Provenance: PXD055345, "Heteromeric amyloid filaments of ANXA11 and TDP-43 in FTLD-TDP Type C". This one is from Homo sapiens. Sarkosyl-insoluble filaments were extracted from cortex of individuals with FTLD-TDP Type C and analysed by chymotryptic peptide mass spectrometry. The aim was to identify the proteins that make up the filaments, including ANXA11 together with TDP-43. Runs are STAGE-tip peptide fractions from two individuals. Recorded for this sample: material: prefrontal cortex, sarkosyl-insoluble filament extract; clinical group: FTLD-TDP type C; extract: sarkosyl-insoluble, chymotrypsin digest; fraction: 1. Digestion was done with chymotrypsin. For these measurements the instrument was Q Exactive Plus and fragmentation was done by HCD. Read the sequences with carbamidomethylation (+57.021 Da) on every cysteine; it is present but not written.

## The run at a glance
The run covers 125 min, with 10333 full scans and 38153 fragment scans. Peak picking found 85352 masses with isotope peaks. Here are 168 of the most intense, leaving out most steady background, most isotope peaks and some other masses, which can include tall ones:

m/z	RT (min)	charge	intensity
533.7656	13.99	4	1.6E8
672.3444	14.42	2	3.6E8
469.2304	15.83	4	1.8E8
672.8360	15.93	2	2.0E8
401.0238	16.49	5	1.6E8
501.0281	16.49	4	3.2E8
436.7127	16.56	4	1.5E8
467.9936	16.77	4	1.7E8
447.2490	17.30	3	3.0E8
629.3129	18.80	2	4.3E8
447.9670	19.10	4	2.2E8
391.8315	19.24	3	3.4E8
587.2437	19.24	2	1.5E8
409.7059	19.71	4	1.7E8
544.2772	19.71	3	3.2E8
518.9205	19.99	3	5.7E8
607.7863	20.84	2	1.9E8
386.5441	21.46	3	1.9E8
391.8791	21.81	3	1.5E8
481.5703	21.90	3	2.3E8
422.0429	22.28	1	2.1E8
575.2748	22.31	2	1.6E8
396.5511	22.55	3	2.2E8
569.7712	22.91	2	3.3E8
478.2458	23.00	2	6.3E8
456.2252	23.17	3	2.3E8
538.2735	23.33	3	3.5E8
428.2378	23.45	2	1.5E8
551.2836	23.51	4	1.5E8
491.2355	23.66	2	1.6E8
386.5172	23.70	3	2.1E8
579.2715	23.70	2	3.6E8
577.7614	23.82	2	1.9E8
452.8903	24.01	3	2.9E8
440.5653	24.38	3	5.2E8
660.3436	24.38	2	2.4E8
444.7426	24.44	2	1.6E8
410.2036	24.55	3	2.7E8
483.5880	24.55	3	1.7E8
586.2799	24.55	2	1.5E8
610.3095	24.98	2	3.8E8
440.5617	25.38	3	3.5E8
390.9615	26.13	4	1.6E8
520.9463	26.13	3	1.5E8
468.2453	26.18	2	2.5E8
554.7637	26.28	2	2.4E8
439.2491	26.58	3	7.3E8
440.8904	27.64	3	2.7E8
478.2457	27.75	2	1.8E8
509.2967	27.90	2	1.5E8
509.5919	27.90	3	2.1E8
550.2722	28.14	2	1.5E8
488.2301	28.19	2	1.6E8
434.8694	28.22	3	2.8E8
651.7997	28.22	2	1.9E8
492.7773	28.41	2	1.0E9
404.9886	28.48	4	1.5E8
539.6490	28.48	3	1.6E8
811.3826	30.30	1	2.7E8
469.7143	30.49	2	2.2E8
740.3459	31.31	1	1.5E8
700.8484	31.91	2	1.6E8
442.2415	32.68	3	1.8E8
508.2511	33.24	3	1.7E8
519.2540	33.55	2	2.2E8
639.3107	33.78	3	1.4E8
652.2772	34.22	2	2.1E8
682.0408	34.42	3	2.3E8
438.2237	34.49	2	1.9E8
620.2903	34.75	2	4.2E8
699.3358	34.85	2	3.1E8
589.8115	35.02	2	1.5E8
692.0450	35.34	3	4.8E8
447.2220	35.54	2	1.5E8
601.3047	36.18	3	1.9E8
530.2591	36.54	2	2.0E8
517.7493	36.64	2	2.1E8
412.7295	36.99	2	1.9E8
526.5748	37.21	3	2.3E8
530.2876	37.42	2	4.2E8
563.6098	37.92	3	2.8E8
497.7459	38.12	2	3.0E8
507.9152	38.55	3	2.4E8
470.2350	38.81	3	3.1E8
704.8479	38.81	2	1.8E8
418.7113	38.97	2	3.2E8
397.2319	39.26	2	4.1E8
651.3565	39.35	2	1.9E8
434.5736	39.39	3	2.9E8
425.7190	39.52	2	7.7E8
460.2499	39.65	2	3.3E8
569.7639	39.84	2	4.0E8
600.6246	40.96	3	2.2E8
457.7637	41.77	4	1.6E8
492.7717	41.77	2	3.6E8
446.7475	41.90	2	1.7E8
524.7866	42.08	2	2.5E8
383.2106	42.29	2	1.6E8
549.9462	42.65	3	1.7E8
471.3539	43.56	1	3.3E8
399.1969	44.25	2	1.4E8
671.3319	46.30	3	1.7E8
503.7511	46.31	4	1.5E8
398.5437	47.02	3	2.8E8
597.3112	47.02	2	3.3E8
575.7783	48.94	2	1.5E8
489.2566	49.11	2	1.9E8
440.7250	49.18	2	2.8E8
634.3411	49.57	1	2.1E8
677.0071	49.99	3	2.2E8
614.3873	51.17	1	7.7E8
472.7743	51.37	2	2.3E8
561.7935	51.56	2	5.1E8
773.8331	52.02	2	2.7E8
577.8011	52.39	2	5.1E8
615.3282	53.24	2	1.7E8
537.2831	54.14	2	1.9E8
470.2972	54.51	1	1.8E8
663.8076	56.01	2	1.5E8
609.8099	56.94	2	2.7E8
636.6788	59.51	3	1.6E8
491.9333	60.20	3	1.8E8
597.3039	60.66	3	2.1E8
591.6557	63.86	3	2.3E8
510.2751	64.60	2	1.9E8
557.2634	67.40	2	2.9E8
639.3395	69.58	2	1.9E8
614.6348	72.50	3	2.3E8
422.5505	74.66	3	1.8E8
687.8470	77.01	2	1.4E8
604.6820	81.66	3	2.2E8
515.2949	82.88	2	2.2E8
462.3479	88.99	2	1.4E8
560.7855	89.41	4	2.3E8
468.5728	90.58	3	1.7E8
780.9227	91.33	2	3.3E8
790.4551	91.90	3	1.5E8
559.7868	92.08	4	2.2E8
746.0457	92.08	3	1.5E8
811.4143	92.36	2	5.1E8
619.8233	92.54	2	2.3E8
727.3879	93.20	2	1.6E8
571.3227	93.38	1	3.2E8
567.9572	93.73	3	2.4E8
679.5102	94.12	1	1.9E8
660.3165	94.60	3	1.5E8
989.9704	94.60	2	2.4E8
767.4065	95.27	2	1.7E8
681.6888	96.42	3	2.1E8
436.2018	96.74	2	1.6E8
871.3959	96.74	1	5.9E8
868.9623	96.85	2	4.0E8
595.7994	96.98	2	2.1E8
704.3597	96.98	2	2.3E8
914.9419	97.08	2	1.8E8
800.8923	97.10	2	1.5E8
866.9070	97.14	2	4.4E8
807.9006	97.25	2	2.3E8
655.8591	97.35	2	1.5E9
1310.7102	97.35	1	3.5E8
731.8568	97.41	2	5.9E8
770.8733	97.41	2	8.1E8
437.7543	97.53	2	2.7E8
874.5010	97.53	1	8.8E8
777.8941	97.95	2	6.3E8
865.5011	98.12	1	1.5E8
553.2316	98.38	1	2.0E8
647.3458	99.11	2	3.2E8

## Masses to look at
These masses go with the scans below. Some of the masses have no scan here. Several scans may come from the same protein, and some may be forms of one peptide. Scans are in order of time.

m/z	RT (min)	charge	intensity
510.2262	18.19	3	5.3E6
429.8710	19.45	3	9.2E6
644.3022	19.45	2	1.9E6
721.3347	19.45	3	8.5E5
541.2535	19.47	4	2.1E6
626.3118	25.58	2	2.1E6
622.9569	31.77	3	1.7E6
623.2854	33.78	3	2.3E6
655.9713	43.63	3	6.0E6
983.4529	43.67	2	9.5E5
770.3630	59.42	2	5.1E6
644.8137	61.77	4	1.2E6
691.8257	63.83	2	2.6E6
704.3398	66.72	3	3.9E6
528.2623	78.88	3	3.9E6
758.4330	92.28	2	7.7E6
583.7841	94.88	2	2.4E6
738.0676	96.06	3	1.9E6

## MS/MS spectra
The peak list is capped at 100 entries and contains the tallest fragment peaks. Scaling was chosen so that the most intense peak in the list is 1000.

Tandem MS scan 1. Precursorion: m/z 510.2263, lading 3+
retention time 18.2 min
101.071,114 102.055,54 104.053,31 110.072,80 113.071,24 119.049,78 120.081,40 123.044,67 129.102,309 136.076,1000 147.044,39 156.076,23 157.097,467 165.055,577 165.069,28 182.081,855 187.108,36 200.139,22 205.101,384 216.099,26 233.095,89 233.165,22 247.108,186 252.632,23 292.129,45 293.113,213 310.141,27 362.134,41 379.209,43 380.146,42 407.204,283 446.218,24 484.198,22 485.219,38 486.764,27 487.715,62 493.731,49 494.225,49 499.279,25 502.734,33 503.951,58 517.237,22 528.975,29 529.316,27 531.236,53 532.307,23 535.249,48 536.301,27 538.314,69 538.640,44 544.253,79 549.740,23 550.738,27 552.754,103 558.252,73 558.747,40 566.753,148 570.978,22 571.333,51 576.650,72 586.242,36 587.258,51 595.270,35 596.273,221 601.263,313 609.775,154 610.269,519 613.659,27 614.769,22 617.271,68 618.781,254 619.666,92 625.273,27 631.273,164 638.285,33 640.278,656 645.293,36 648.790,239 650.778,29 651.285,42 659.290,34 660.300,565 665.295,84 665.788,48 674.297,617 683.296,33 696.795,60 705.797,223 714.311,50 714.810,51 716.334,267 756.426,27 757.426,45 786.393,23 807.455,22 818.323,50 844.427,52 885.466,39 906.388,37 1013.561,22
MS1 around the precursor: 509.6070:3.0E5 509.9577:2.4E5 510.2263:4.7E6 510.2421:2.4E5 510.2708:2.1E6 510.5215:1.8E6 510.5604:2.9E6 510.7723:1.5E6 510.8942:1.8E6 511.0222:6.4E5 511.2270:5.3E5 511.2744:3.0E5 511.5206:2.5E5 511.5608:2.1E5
Assignments:
ion	m/z
y1 +Y	182.081
y2 +Q	310.141
y11++	648.790
y12++ +M	714.311
b2 +TM	233.095
b4 +GR	446.218
b7 +CPD	818.323
b8++ +R	487.715
b9++ +S	531.236
b10++ +A	566.753
b11++ +S	610.269
b12++ +Q	674.297
y2-H2O	292.129
y2-NH3	293.113
y3-NH3	380.146
y8-NH3	906.388
y11-NH3++	640.278
y12-NH3++	705.797
b11-H2O++	601.263
b12-H2O++	665.295
b12-NH3++	665.788
a2	205.101
internal SQ	216.099
immonium Q	101.071
immonium M	104.053
immonium Y	136.076
y12++ 13C	714.810
Rank 1: TMGRCPDRSASQY (confidence 0.99)
From: Disks large-associated protein 1 (DLGAP1, O14490)

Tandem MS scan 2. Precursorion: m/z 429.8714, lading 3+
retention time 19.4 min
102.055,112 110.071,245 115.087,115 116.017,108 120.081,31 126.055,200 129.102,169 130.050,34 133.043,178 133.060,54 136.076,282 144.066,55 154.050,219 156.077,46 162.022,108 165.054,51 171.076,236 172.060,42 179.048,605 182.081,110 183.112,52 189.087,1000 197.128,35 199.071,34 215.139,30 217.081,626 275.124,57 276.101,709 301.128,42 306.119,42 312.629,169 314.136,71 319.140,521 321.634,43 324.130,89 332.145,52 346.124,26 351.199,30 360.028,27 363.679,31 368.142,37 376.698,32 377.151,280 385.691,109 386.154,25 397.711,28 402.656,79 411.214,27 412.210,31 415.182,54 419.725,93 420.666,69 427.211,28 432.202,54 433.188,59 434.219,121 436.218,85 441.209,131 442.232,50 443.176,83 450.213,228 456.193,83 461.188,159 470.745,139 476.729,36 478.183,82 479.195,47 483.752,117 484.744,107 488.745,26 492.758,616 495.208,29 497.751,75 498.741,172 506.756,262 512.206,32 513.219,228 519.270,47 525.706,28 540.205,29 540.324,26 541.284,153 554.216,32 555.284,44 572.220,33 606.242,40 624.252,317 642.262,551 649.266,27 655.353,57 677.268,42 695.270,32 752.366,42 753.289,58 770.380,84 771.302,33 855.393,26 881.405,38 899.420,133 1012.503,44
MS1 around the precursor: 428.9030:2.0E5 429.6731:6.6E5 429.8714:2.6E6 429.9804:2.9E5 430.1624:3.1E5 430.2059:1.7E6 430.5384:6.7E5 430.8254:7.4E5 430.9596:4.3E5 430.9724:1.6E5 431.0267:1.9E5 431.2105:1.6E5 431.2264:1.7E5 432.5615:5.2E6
Assignments:
ion	m/z
y1 +C	179.048
y2 +P	276.101
b5	540.324
b6 +D	655.353
b7 +D	770.380
b7++	385.691
b8 +E	899.420
b8++	450.213
b9 +I	1012.503
b9++	506.756
b10++ +P	555.284
b7-H2O	752.366
b8-H2O	881.405
b8-H2O++	441.209
b9-H2O++	497.751
immonium E	102.055
immonium C(cam)	133.043
Rank 1: TPRGKDDEIPC (confidence 0.99)
From: Disks large-associated protein 1 (DLGAP1, O14490)

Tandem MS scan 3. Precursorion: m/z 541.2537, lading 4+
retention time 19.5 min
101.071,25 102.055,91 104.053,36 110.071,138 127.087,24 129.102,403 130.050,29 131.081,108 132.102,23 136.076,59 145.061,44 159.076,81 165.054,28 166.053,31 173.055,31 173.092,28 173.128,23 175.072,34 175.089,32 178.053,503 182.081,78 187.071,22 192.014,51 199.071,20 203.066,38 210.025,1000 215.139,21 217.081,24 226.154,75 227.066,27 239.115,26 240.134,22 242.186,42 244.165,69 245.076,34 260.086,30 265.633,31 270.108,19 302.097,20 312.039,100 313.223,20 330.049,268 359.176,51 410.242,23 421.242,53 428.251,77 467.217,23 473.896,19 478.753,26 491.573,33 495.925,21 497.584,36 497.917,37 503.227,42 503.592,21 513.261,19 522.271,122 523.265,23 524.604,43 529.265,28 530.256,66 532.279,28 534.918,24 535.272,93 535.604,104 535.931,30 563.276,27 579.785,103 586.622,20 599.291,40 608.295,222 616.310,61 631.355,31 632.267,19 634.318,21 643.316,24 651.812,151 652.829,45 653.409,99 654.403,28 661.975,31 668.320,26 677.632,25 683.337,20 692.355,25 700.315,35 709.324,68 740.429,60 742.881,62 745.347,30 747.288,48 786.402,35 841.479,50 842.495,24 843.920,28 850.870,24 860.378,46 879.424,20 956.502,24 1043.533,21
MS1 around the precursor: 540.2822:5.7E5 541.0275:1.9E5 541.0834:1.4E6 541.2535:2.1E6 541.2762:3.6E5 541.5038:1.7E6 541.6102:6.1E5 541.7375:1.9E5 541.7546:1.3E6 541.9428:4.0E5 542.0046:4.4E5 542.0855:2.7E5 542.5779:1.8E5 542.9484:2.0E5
Assignments:
ion	m/z
y2 +PK	244.165
y4 +PS	428.251
y7 +SPK	740.429
y8 +T	841.479
y8++	421.242
y9 +D	956.502
y9++	478.753
y10 +S	1043.533
y10++	522.271
y11++ +D	579.785
y12++ +G	608.295
y13++ +S	651.812
y14++ +D	709.324
b2 +IK	242.186
b3 +A	313.223
b6 +MGD	616.310
b7 +E	745.347
b8 +D	860.378
y1-H2O	129.102
y2-H2O	226.154
y4-H2O	410.242
y10-H2O++	513.261
y14-H2O++	700.315
y17-H2O++	850.870
b6-NH3	599.291
internal DSG	260.086
internal GDE	302.097
immonium E	102.055
immonium M	104.053
Rank 1: IKAMGDEDSGDSDTSPKPSPK (confidence 0.99)
From: Disks large-associated protein 1 (DLGAP1, O14490)

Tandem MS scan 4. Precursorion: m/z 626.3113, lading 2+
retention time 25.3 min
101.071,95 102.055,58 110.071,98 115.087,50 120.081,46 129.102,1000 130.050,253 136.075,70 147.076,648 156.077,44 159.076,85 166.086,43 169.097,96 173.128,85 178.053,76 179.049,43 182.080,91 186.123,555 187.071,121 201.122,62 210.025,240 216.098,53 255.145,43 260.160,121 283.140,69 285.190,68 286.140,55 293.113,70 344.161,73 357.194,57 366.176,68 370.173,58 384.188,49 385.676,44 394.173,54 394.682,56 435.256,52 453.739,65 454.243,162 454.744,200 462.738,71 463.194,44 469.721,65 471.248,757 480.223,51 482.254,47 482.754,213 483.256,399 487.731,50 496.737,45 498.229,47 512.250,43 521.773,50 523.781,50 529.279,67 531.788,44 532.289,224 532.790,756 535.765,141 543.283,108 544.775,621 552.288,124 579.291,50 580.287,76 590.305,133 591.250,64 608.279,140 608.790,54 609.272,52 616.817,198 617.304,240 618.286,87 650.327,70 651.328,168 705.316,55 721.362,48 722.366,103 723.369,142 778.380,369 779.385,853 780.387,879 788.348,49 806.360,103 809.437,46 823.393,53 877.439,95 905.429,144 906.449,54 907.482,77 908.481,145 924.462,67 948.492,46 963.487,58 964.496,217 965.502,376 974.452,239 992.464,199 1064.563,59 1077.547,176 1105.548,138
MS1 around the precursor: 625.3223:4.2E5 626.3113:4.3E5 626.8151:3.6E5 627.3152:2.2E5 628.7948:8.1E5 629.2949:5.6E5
Assignments:
ion	m/z
y1 +Q	147.076
y2 +I	260.160
b6	618.286
b7 +S	705.316
b8 +T	806.360
b9 +V	905.429
b10 +S	992.464
b10++	496.737
b11 +I	1105.548
y1-NH3	130.050
b8-H2O	788.348
b8-H2O++	394.682
b10-H2O	974.452
b10-H2O++	487.731
a9	877.439
a11	1077.547
precursor-H2O++	617.304
immonium Q	101.071
Rank 1: SRDASTSTVSIQ (confidence 0.99)
From: Disks large-associated protein 1 (DLGAP1, O14490)

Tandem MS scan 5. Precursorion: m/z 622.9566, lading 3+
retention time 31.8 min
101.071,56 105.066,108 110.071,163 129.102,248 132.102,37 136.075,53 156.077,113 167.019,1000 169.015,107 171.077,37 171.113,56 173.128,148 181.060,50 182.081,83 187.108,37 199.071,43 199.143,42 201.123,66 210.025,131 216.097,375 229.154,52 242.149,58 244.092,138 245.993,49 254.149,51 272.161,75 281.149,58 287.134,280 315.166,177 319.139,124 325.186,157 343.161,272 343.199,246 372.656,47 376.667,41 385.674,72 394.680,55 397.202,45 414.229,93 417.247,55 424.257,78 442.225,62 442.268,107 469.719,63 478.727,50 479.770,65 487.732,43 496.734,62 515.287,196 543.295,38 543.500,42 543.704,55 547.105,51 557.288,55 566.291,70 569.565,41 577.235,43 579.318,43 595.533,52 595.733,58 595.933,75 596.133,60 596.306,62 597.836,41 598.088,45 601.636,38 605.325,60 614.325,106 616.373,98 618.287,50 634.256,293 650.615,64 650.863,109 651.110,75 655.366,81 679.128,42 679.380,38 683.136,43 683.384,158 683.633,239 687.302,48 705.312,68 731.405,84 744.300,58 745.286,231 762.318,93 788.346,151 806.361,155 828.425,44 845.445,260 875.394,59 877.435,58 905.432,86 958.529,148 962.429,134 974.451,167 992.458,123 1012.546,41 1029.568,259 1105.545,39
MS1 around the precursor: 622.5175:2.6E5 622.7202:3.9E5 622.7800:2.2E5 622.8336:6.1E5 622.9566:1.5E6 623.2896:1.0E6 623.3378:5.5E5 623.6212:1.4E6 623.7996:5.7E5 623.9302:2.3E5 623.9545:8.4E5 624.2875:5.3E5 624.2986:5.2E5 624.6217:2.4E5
Against scan 4, this peptide measures about 615.24 Da heavier. Shared peaks include scan 4's b6, b7, b8, b9, b10, b10++ and b11. Moved by the same mass: that scan's y1 to 762.318 (y7 here), y2 to 875.394 (y8 here).
Assignments:
ion	m/z
y1 +Y	182.081
y2 +H	319.139
y5 +SGN	577.235
y6 +G	634.256
y7 +Q	762.318
y8 +I	875.394
y9 +S	962.429
b6	618.287
b7 +S	705.312
b8 +T	806.361
b9 +V	905.432
b10 +S	992.458
b10++	496.734
b11 +I	1105.545
y7-H2O	744.300
y7-NH3	745.286
y7-H2O++	372.656
b7-H2O	687.302
b8-H2O	788.346
b8-H2O++	394.680
b10-H2O	974.451
b10-H2O++	487.732
a9	877.435
immonium Q	101.071
immonium H	110.071
immonium Y	136.075
Rank 1: SRDASTSTVSIQGSGNHY (confidence 0.99)
From: Disks large-associated protein 1 (DLGAP1, O14490)

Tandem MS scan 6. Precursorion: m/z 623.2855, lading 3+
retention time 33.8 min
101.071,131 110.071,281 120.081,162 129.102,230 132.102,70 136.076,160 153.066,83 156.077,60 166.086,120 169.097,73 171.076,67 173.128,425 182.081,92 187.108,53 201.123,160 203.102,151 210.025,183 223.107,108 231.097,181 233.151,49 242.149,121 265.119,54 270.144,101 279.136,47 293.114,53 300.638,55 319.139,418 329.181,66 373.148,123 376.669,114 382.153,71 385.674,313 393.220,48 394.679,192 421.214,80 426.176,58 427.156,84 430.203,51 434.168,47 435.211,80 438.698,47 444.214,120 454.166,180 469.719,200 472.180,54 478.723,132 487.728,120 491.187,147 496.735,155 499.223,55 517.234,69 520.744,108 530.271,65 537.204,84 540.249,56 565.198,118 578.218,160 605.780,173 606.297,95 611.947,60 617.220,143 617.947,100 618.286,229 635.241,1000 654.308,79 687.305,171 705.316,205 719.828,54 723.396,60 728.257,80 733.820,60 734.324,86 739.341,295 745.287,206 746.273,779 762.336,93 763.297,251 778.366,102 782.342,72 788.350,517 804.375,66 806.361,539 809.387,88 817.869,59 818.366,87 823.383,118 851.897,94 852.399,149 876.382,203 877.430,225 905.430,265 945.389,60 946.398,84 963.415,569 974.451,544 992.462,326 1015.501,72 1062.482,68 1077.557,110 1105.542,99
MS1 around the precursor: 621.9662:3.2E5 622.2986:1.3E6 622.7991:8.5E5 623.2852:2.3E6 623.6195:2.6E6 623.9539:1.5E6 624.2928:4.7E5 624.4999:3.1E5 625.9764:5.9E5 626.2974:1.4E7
Relative to scan 5, the neutral mass is about 0.99 Da heavier. The peaks in common include that scan's b7, b8, b9, b10, b10++, b11, y1 and y2. Shifted by that mass: that scan's y5 to 578.218, y6 to 635.241, y7 to 763.297, y8 to 876.382, y9 to 963.415.
Assignments:
ion	m/z
y1 +Y	182.081
y2 +H	319.139
y3 +N(+0.98)	434.168
y4 +G	491.187
y5 +S	578.218
y6 +G	635.241
y7 +Q	763.297
y7++	382.153
y8 +I	876.382
y8++	438.698
y9 +S	963.415
y10 +V	1062.482
y14++	719.828
b4	430.203
b5 +S	517.234
b6 +T	618.286
b7 +S	705.316
b8 +T	806.361
b9 +V	905.430
b10 +S	992.462
b10++	496.735
b11 +I	1105.542
y7-H2O	745.287
y7-NH3	746.273
y7-H2O++	373.148
b5-H2O	499.223
b6-H2O++	300.638
b7-H2O	687.305
b8-H2O	788.350
b8-H2O++	394.679
b9-H2O++	444.214
b10-H2O	974.451
b10-H2O++	487.728
a8	778.366
a9	877.430
a11	1077.557
internal VS-H2O	169.097
internal TV-CO	173.128
internal VS	187.108
internal TV	201.123
internal IQ	242.149
internal SIQ	329.181
immonium Q	101.071
immonium H	110.071
immonium Y	136.076
Rank 1: SRDASTSTVSIQGSGN(+0.98)HY (confidence 0.99)
From: Disks large-associated protein 1 (DLGAP1, O14490)

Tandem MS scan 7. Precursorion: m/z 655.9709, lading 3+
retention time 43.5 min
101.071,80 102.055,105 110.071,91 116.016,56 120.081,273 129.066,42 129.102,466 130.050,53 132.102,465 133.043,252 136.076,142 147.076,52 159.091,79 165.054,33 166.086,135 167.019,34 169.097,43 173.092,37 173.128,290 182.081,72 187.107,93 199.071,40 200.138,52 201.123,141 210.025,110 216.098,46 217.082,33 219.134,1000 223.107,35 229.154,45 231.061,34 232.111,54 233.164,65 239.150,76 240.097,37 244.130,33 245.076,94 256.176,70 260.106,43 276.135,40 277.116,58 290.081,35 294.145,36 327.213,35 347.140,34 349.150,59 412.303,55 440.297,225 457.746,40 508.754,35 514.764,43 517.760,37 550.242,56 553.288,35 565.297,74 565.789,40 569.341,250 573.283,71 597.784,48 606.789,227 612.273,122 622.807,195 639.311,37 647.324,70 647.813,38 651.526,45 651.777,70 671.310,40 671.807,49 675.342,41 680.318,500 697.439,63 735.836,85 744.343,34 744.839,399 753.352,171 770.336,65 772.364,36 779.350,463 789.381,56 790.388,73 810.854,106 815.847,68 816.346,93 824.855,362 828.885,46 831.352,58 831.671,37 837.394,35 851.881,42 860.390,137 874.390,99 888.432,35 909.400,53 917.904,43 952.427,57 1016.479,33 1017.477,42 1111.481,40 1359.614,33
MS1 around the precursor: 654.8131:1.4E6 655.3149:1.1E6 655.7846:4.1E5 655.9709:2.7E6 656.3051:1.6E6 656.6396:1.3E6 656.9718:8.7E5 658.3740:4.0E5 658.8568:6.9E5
Assignments:
ion	m/z
y1 +L	132.102
y2 +S	219.134
b2 +VR	256.176
b3 +A	327.213
b4 +I	440.297
b5 +E	569.341
b6 +K	697.439
b8++ +GC	457.746
b10++ +SQ	565.297
b11++ +D	622.807
b12++ +D	680.318
b13++ +E	744.839
b14++ +C	824.855
b15++ +V	874.390
b16++ +S	917.904
y2-H2O	201.123
b2-NH3	239.150
b2-NH3++	120.081
b12-H2O++	671.310
b12-NH3++	671.807
b13-H2O++	735.836
b14-H2O++	815.847
b14-NH3++	816.346
b16-NH3++	909.400
a4	412.303
internal VS-H2O	169.097
internal VS	187.107
internal SQ	216.098
internal DE-CO	217.082
internal DD	231.061
internal CV-CO	232.111
internal DE	245.076
internal CV	260.106
internal EC	290.081
internal CVS	347.140
immonium Q	101.071
immonium E	102.055
immonium C(cam)	133.043
Rank 1: VRAIEKGCSQDDECVSL (confidence 0.99)
From: Disks large-associated protein 1 (DLGAP1, O14490)

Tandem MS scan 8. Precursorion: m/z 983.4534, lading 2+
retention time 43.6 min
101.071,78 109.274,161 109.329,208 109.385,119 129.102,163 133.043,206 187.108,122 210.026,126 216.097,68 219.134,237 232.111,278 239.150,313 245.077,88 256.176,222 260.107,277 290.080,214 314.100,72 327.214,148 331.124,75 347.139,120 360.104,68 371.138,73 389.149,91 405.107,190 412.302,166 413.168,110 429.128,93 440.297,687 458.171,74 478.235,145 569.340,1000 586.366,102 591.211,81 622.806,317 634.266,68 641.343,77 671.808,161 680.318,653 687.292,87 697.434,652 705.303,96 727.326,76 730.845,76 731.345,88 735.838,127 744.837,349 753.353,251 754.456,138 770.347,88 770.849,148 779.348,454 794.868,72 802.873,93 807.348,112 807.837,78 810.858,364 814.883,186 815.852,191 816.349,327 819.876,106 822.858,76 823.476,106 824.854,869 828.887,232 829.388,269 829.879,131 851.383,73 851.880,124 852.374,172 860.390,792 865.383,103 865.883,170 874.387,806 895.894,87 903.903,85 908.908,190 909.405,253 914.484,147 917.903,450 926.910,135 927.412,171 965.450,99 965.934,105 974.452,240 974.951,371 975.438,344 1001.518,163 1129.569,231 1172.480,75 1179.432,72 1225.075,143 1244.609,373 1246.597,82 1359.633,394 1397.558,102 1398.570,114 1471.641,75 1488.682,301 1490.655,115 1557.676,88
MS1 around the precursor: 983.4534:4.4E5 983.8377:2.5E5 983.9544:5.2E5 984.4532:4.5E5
The same neutral mass as scan 7, in a different charge state and at about the same time. Recurring here: that scan's b6, b11++, b12++, b13++, b14++, b15++, b16++ and y2.
Assignments:
ion	m/z
y2 +SL	219.134
y4 +CV	478.235
y12	1397.558
b2 +VR	256.176
b3 +A	327.214
b4 +I	440.297
b5 +E	569.340
b6 +K	697.434
b7 +G	754.456
b8 +C	914.484
b9 +S	1001.518
b10 +Q	1129.569
b11 +D	1244.609
b11++	622.806
b12 +D	1359.633
b12++	680.318
b13 +E	1488.682
b13++	744.837
b14++ +C	824.854
b15++ +V	874.387
b16++ +S	917.903
b2-NH3	239.150
b12-NH3++	671.808
b13-NH3	1471.641
b13-H2O++	735.838
b14-H2O++	815.852
b14-NH3++	816.349
b15-H2O++	865.383
b15-NH3++	865.883
b16-H2O++	908.908
a4	412.302
precursor-H2O++	974.452
internal VS	187.108
internal SQ	216.097
internal CV-CO	232.111
internal DE	245.077
internal CV	260.107
internal EC	290.080
internal SQD	331.124
internal CVS	347.139
internal DDE	360.104
internal ECV-H2O	371.138
internal ECV	389.149
internal DEC	405.107
immonium Q	101.071
immonium C(cam)	133.043
b16-H2O++ 13C	909.405
precursor-H2O++ 13C	974.951
y12 13C	1398.570
Rank 1: VRAIEKGCSQDDECVSL (confidence 0.99)
From: Disks large-associated protein 1 (DLGAP1, O14490)

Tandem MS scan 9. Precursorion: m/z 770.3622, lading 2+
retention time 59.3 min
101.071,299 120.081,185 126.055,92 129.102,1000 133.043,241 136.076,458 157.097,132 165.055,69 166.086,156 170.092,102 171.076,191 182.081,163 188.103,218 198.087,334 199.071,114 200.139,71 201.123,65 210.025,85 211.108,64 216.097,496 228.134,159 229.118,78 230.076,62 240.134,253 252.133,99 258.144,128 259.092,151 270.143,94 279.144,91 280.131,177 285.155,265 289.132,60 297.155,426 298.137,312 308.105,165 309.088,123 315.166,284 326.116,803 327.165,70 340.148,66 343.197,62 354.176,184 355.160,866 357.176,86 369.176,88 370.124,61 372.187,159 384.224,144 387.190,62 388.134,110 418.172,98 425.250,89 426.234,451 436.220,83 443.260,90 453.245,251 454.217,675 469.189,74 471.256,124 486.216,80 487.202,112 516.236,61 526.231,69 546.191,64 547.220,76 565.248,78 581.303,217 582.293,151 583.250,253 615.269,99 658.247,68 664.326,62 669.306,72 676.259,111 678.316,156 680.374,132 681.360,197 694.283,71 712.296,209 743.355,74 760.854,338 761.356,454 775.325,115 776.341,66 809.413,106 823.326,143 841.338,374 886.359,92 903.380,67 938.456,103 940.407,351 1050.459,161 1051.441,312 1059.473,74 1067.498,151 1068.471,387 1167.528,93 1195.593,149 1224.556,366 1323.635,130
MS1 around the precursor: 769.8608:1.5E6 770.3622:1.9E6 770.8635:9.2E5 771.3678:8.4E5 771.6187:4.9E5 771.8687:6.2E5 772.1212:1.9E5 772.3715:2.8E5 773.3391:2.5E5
Assignments:
ion	m/z
y1 +F	166.086
y2 +C	326.116
y4 +EK	583.250
y5 +E	712.296
y6 +E	841.338
y7 +V	940.407
y8 +Q	1068.471
y9 +V	1167.528
y10 +G	1224.556
y11 +V	1323.635
b2 +QS	216.097
b3 +V	315.166
b4 +G	372.187
b5 +V	471.256
y2-H2O	308.105
y4-H2O	565.248
y5-H2O	694.283
y6-H2O	823.326
y8-H2O	1050.459
y8-NH3	1051.441
b2-H2O	198.087
b2-NH3	199.071
b3-H2O	297.155
b3-NH3	298.137
b4-H2O	354.176
b4-NH3	355.160
b5-H2O	453.245
b6-H2O	581.303
b6-NH3	582.293
b7-H2O	680.374
b7-NH3	681.360
b8-H2O	809.413
b9-H2O	938.456
b10-H2O	1067.498
b11-H2O	1195.593
b12-H2O++	678.316
a1	101.071
a2	188.103
a5	443.260
precursor-H2O++	760.854
internal VG-CO	129.102
internal VG	157.097
internal VQ-CO	200.139
internal VE-CO	201.123
internal VE-H2O	211.108
internal VQ	228.134
internal VE	229.118
internal EK-H2O	240.134
internal EK	258.144
internal EE	259.092
internal GVQ	285.155
internal KC	289.132
internal SVGV	343.197
internal QVE	357.176
internal EEK-H2O	369.176
internal EEE-H2O	370.124
internal VGVQ	384.224
internal EEK	387.190
internal EEE	388.134
internal EKC	418.172
internal QVEE	486.216
internal VEEE	487.202
internal EEKC	547.220
immonium F	120.081
immonium C(cam)	133.043
precursor-H2O++ 13C	761.356
Rank 1: QSVGVQVEEEKCF via the M+1 peak (confidence 0.99)
From: Disks large-associated protein 1 (DLGAP1, O14490)

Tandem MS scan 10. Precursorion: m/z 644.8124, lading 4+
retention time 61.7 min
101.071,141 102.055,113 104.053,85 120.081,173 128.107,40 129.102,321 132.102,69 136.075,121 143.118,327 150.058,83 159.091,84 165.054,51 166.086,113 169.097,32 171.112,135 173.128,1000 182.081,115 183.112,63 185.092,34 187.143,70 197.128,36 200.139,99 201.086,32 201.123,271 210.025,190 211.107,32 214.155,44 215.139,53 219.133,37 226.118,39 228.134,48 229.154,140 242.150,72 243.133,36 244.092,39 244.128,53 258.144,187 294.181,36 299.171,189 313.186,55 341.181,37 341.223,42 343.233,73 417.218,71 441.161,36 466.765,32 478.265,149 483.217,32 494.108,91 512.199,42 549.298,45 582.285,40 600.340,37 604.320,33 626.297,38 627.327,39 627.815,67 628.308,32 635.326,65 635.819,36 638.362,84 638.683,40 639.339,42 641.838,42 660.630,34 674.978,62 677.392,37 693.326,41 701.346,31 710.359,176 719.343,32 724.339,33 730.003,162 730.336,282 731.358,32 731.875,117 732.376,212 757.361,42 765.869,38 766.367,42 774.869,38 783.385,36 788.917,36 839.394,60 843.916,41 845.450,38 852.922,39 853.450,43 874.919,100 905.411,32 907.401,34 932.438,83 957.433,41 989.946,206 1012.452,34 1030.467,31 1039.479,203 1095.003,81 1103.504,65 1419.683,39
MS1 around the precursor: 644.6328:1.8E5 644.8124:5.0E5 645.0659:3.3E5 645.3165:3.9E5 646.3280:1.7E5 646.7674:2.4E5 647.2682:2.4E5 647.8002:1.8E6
Assignments:
ion	m/z
y1 +F	166.086
y2 +K	294.181
y4 +PS	478.265
y5 +A	549.298
y6 +K	677.392
y11++	604.320
y13++ +PD	710.359
y15++ +EE	839.394
y16++ +A	874.919
y17++ +D	932.438
y18++ +D	989.946
y19++ +V	1039.479
y19+++	693.326
y20++ +Q	1103.504
b2 +SI	201.123
b3 +G	258.144
y13-H2O++	701.346
y14-H2O++	765.869
y14-NH3++	766.367
y19-H2O++	1030.467
y20-NH3++	1095.003
b2-H2O	183.112
a2	173.128
internal GIQ	299.171
internal PSK	313.186
internal PDK	341.181
immonium Q	101.071
immonium E	102.055
immonium F	120.081
Rank 1: SIGIQVDDAEEPDKTGEN(+0.98)KAPSKF (confidence 0.85)
From: Disks large-associated protein 1 (DLGAP1, O14490)

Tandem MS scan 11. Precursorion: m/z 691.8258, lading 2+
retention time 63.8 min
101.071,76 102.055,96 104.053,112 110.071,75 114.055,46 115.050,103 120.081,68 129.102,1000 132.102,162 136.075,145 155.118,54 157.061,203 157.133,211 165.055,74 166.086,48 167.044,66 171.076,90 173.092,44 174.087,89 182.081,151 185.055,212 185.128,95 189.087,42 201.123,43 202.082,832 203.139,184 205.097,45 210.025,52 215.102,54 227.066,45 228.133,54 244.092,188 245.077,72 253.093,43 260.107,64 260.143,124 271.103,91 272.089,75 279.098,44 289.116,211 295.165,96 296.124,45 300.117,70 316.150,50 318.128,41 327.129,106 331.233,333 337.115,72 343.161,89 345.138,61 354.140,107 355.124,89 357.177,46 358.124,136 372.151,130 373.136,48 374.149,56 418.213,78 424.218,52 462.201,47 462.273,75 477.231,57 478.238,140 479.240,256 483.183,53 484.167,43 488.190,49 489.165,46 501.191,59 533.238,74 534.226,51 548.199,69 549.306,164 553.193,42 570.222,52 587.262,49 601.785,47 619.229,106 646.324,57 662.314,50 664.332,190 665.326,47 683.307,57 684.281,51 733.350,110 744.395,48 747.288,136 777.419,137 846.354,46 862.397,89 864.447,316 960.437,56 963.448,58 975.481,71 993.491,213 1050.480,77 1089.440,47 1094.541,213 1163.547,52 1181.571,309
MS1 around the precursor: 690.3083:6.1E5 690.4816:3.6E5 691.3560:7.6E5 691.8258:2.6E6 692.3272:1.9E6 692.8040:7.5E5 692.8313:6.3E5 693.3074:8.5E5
Assignments:
ion	m/z
y1 +L	132.102
y2 +A	203.139
y3 +K	331.233
y4 +M	462.273
y5 +S	549.306
y6 +D	664.332
y7 +L	777.419
y8 +S	864.447
y9 +E	993.491
y10 +T	1094.541
y11 +S	1181.571
b2 +SN	202.082
b3 +S	289.116
y2-H2O	185.128
y6-H2O	646.324
y8-NH3++	424.218
y9-H2O	975.481
b2-NH3	185.055
b3-H2O	271.103
b3-NH3	272.089
b4-H2O	372.151
b4-NH3	373.136
b5-H2O	501.191
a2	174.087
precursor-NH3++	683.307
internal ST-H2O	171.076
internal ST	189.087
internal SL	201.123
internal MK	260.143
internal STE-H2O	300.117
internal SLD	316.150
internal STE	318.128
internal SMKA	418.213
internal DSMK	462.201
immonium E	102.055
immonium M	104.053
Rank 1: SNSTESLDSMKAL (confidence 0.99)
From: Disks large-associated protein 1 (DLGAP1, O14490)

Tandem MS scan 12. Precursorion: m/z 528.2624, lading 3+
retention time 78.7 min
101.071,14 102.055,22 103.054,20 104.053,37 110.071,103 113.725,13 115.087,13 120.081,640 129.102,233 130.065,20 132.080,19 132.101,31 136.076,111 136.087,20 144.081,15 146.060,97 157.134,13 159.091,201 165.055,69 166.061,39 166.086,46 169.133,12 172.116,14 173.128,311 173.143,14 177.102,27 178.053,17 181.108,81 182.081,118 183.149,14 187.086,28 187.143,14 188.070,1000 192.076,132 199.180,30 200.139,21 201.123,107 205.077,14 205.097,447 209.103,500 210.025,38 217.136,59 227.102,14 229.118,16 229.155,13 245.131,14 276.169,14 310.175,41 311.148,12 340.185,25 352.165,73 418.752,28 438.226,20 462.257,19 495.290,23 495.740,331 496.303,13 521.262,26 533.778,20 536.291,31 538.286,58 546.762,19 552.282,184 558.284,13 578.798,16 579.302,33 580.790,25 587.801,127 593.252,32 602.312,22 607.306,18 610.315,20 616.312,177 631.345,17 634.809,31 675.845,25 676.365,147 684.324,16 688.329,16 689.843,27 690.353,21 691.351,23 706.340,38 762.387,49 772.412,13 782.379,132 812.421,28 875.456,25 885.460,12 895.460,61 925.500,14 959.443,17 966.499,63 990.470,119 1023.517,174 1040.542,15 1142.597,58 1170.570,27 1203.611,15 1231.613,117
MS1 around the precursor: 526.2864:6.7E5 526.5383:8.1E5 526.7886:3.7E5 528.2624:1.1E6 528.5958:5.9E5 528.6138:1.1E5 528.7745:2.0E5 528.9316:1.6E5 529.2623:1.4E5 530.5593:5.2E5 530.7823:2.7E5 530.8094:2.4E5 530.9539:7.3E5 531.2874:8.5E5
Assignments:
ion	m/z
y1 +W	205.097
y2 +F	352.165
b2 +AH	209.103
b4 +PR	462.257
b8++	438.226
b9 +D	990.470
b9++	495.740
b10++ +L	552.282
b11++ +A	587.801
b12 +G	1231.613
b12++	616.312
b13++ +F	689.843
y1-H2O	187.086
b11-H2O++	578.798
b12-H2O++	607.306
a2	181.108
internal DL-CO	201.123
internal DL	229.118
immonium Q	101.071
immonium H	110.071
immonium F	120.081
immonium W	159.091
Rank 1: AHPRPTSQDLAGFW (confidence 0.99)
From: Disks large-associated protein 1 (DLGAP1, O14490)

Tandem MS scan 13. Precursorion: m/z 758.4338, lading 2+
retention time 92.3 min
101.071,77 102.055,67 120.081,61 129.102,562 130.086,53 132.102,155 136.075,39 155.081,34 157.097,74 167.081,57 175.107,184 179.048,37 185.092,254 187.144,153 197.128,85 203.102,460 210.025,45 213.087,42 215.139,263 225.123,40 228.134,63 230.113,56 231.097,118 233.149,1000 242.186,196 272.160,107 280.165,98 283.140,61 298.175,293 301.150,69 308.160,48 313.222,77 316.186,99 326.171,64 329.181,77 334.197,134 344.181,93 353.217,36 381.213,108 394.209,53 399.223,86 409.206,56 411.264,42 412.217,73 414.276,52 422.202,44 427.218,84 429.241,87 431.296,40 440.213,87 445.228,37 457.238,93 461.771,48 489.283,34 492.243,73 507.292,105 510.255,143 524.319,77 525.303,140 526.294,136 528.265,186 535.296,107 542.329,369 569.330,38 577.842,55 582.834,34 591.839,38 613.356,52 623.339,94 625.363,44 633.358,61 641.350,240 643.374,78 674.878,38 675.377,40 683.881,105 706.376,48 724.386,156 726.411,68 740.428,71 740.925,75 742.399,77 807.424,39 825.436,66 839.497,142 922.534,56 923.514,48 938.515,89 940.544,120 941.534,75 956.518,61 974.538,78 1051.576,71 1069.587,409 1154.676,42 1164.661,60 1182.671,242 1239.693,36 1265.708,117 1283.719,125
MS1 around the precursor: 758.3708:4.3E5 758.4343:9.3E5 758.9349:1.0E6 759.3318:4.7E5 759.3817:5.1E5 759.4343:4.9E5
Assignments:
ion	m/z
y1 +L	132.102
y2 +T	233.149
y3 +T	334.197
y9	974.538
b2 +LK	242.186
b3 +A	313.222
b5 +TQ	542.329
b7 +PS	726.411
b8 +L	839.497
b9 +T	940.544
b10 +E	1069.587
b10++	535.296
b11 +L	1182.671
b11++	591.839
b12 +T	1283.719
y2-H2O	215.139
y3-H2O	316.186
b5-H2O	524.319
b5-NH3	525.303
b9-H2O	922.534
b9-NH3	923.514
b9-H2O++	461.771
b10-H2O	1051.576
b10-H2O++	526.294
b11-H2O	1164.661
b11-H2O++	582.834
b12-H2O	1265.708
b12-H2O++	633.358
b13-H2O++	683.881
a11	1154.676
internal PS-CO	157.097
internal PS-H2O	167.081
internal TT-CO	175.107
internal PS	185.092
internal TT	203.102
internal TE-H2O	213.087
internal TQ	230.113
internal TE	231.097
internal PSL-H2O	280.165
internal ATQ-H2O	283.140
internal PSL	298.175
internal ATQ	301.150
internal LTE-H2O	326.171
internal LTE	344.181
internal PSLT	399.223
internal TELT	445.228
internal PSLTE	528.265
internal PSLTEL	641.350
immonium Q	101.071
immonium E	102.055
Rank 1: LKATQPSLTELTTL (confidence 0.98)
From: Disks large-associated protein 1 (DLGAP1, O14490)

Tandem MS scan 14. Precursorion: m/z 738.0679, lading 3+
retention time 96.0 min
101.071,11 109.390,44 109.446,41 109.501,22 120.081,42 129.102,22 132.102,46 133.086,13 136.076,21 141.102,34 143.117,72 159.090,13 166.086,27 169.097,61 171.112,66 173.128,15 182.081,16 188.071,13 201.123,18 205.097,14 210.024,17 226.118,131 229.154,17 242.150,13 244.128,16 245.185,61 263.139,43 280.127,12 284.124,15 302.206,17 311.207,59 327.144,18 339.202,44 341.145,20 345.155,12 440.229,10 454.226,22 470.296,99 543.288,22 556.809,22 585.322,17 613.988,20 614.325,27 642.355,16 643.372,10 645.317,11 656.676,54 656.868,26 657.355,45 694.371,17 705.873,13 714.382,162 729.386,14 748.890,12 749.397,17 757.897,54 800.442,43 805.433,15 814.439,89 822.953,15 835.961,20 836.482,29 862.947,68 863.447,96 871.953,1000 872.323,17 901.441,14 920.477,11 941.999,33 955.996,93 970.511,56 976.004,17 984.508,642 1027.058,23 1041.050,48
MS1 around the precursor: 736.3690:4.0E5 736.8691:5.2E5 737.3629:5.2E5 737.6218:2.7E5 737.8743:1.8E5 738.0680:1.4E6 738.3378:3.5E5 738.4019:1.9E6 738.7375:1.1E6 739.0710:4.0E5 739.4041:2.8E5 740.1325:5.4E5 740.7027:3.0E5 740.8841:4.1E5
Assignments:
ion	m/z
y1 +L	132.102
y2 +L	245.185
y3 +G	302.206
y5 +PA	470.296
y6 +D	585.322
b5	543.288
b6 +V	642.355
b7 +S	729.386
b10++ +INR	556.809
b12++ +SL	656.868
b13++ +D	714.382
b14++ +S	757.897
b15++ +L	814.439
b16++ +D	871.953
b17++ +P	920.477
b18++ +A	955.996
b19++ +G	984.508
b20++ +L	1041.050
b5-H2O++	263.139
b13-NH3++	705.873
b14-H2O++	748.890
b15-H2O++	805.433
b16-H2O++	862.947
b16-NH3++	863.447
b19-NH3++	976.004
internal PA-CO	141.102
internal AV-CO	143.117
internal PA	169.097
internal AV	171.112
internal SI-CO	173.128
internal SI	201.123
internal PAG	226.118
internal AGL	242.150
internal DPA	284.124
internal PAGL	339.202
internal DPAG	341.145
b14-H2O++ 13C	749.397
Rank 1: RAVSEVSINRSLDSLDPAGLL (confidence 0.99)
From: Disks large-associated protein 1 (DLGAP1, O14490)

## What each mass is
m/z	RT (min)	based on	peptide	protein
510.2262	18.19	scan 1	TMGRCPDRSASQY	DLGAP1
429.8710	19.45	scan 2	TPRGKDDEIPC	DLGAP1
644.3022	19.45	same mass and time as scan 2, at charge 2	TPRGKDDEIPC	DLGAP1
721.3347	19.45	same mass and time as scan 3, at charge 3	IKAMGDEDSGDSDTSPKPSPK	DLGAP1
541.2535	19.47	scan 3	IKAMGDEDSGDSDTSPKPSPK	DLGAP1
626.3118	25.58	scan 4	SRDASTSTVSIQ	DLGAP1
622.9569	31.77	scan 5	SRDASTSTVSIQGSGNHY	DLGAP1
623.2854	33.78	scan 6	SRDASTSTVSIQGSGN(+0.98)HY	DLGAP1
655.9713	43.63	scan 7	VRAIEKGCSQDDECVSL	DLGAP1
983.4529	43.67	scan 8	VRAIEKGCSQDDECVSL	DLGAP1
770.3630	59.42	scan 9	QSVGVQVEEEKCF via the M+1 peak	DLGAP1
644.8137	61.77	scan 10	SIGIQVDDAEEPDKTGEN(+0.98)KAPSKF	DLGAP1
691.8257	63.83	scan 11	SNSTESLDSMKAL	DLGAP1
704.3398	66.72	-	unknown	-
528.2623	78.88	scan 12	AHPRPTSQDLAGFW	DLGAP1
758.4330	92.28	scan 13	LKATQPSLTELTTL	DLGAP1
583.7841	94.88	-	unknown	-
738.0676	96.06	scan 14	RAVSEVSINRSLDSLDPAGLL	DLGAP1

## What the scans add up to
- Scans 1, 2, 3, 4, 5, 6, 7, 8, 9, 10, 11, 12, 13 and 14: 12 peptides of Disks large-associated protein 1 (DLGAP1, O14490). These scans cover residues 223-235, 329-339, 348-368, 377-390, 409-429, 495-511, 587-599, 651-687, 731-748 and 861-874 of its 977 residues.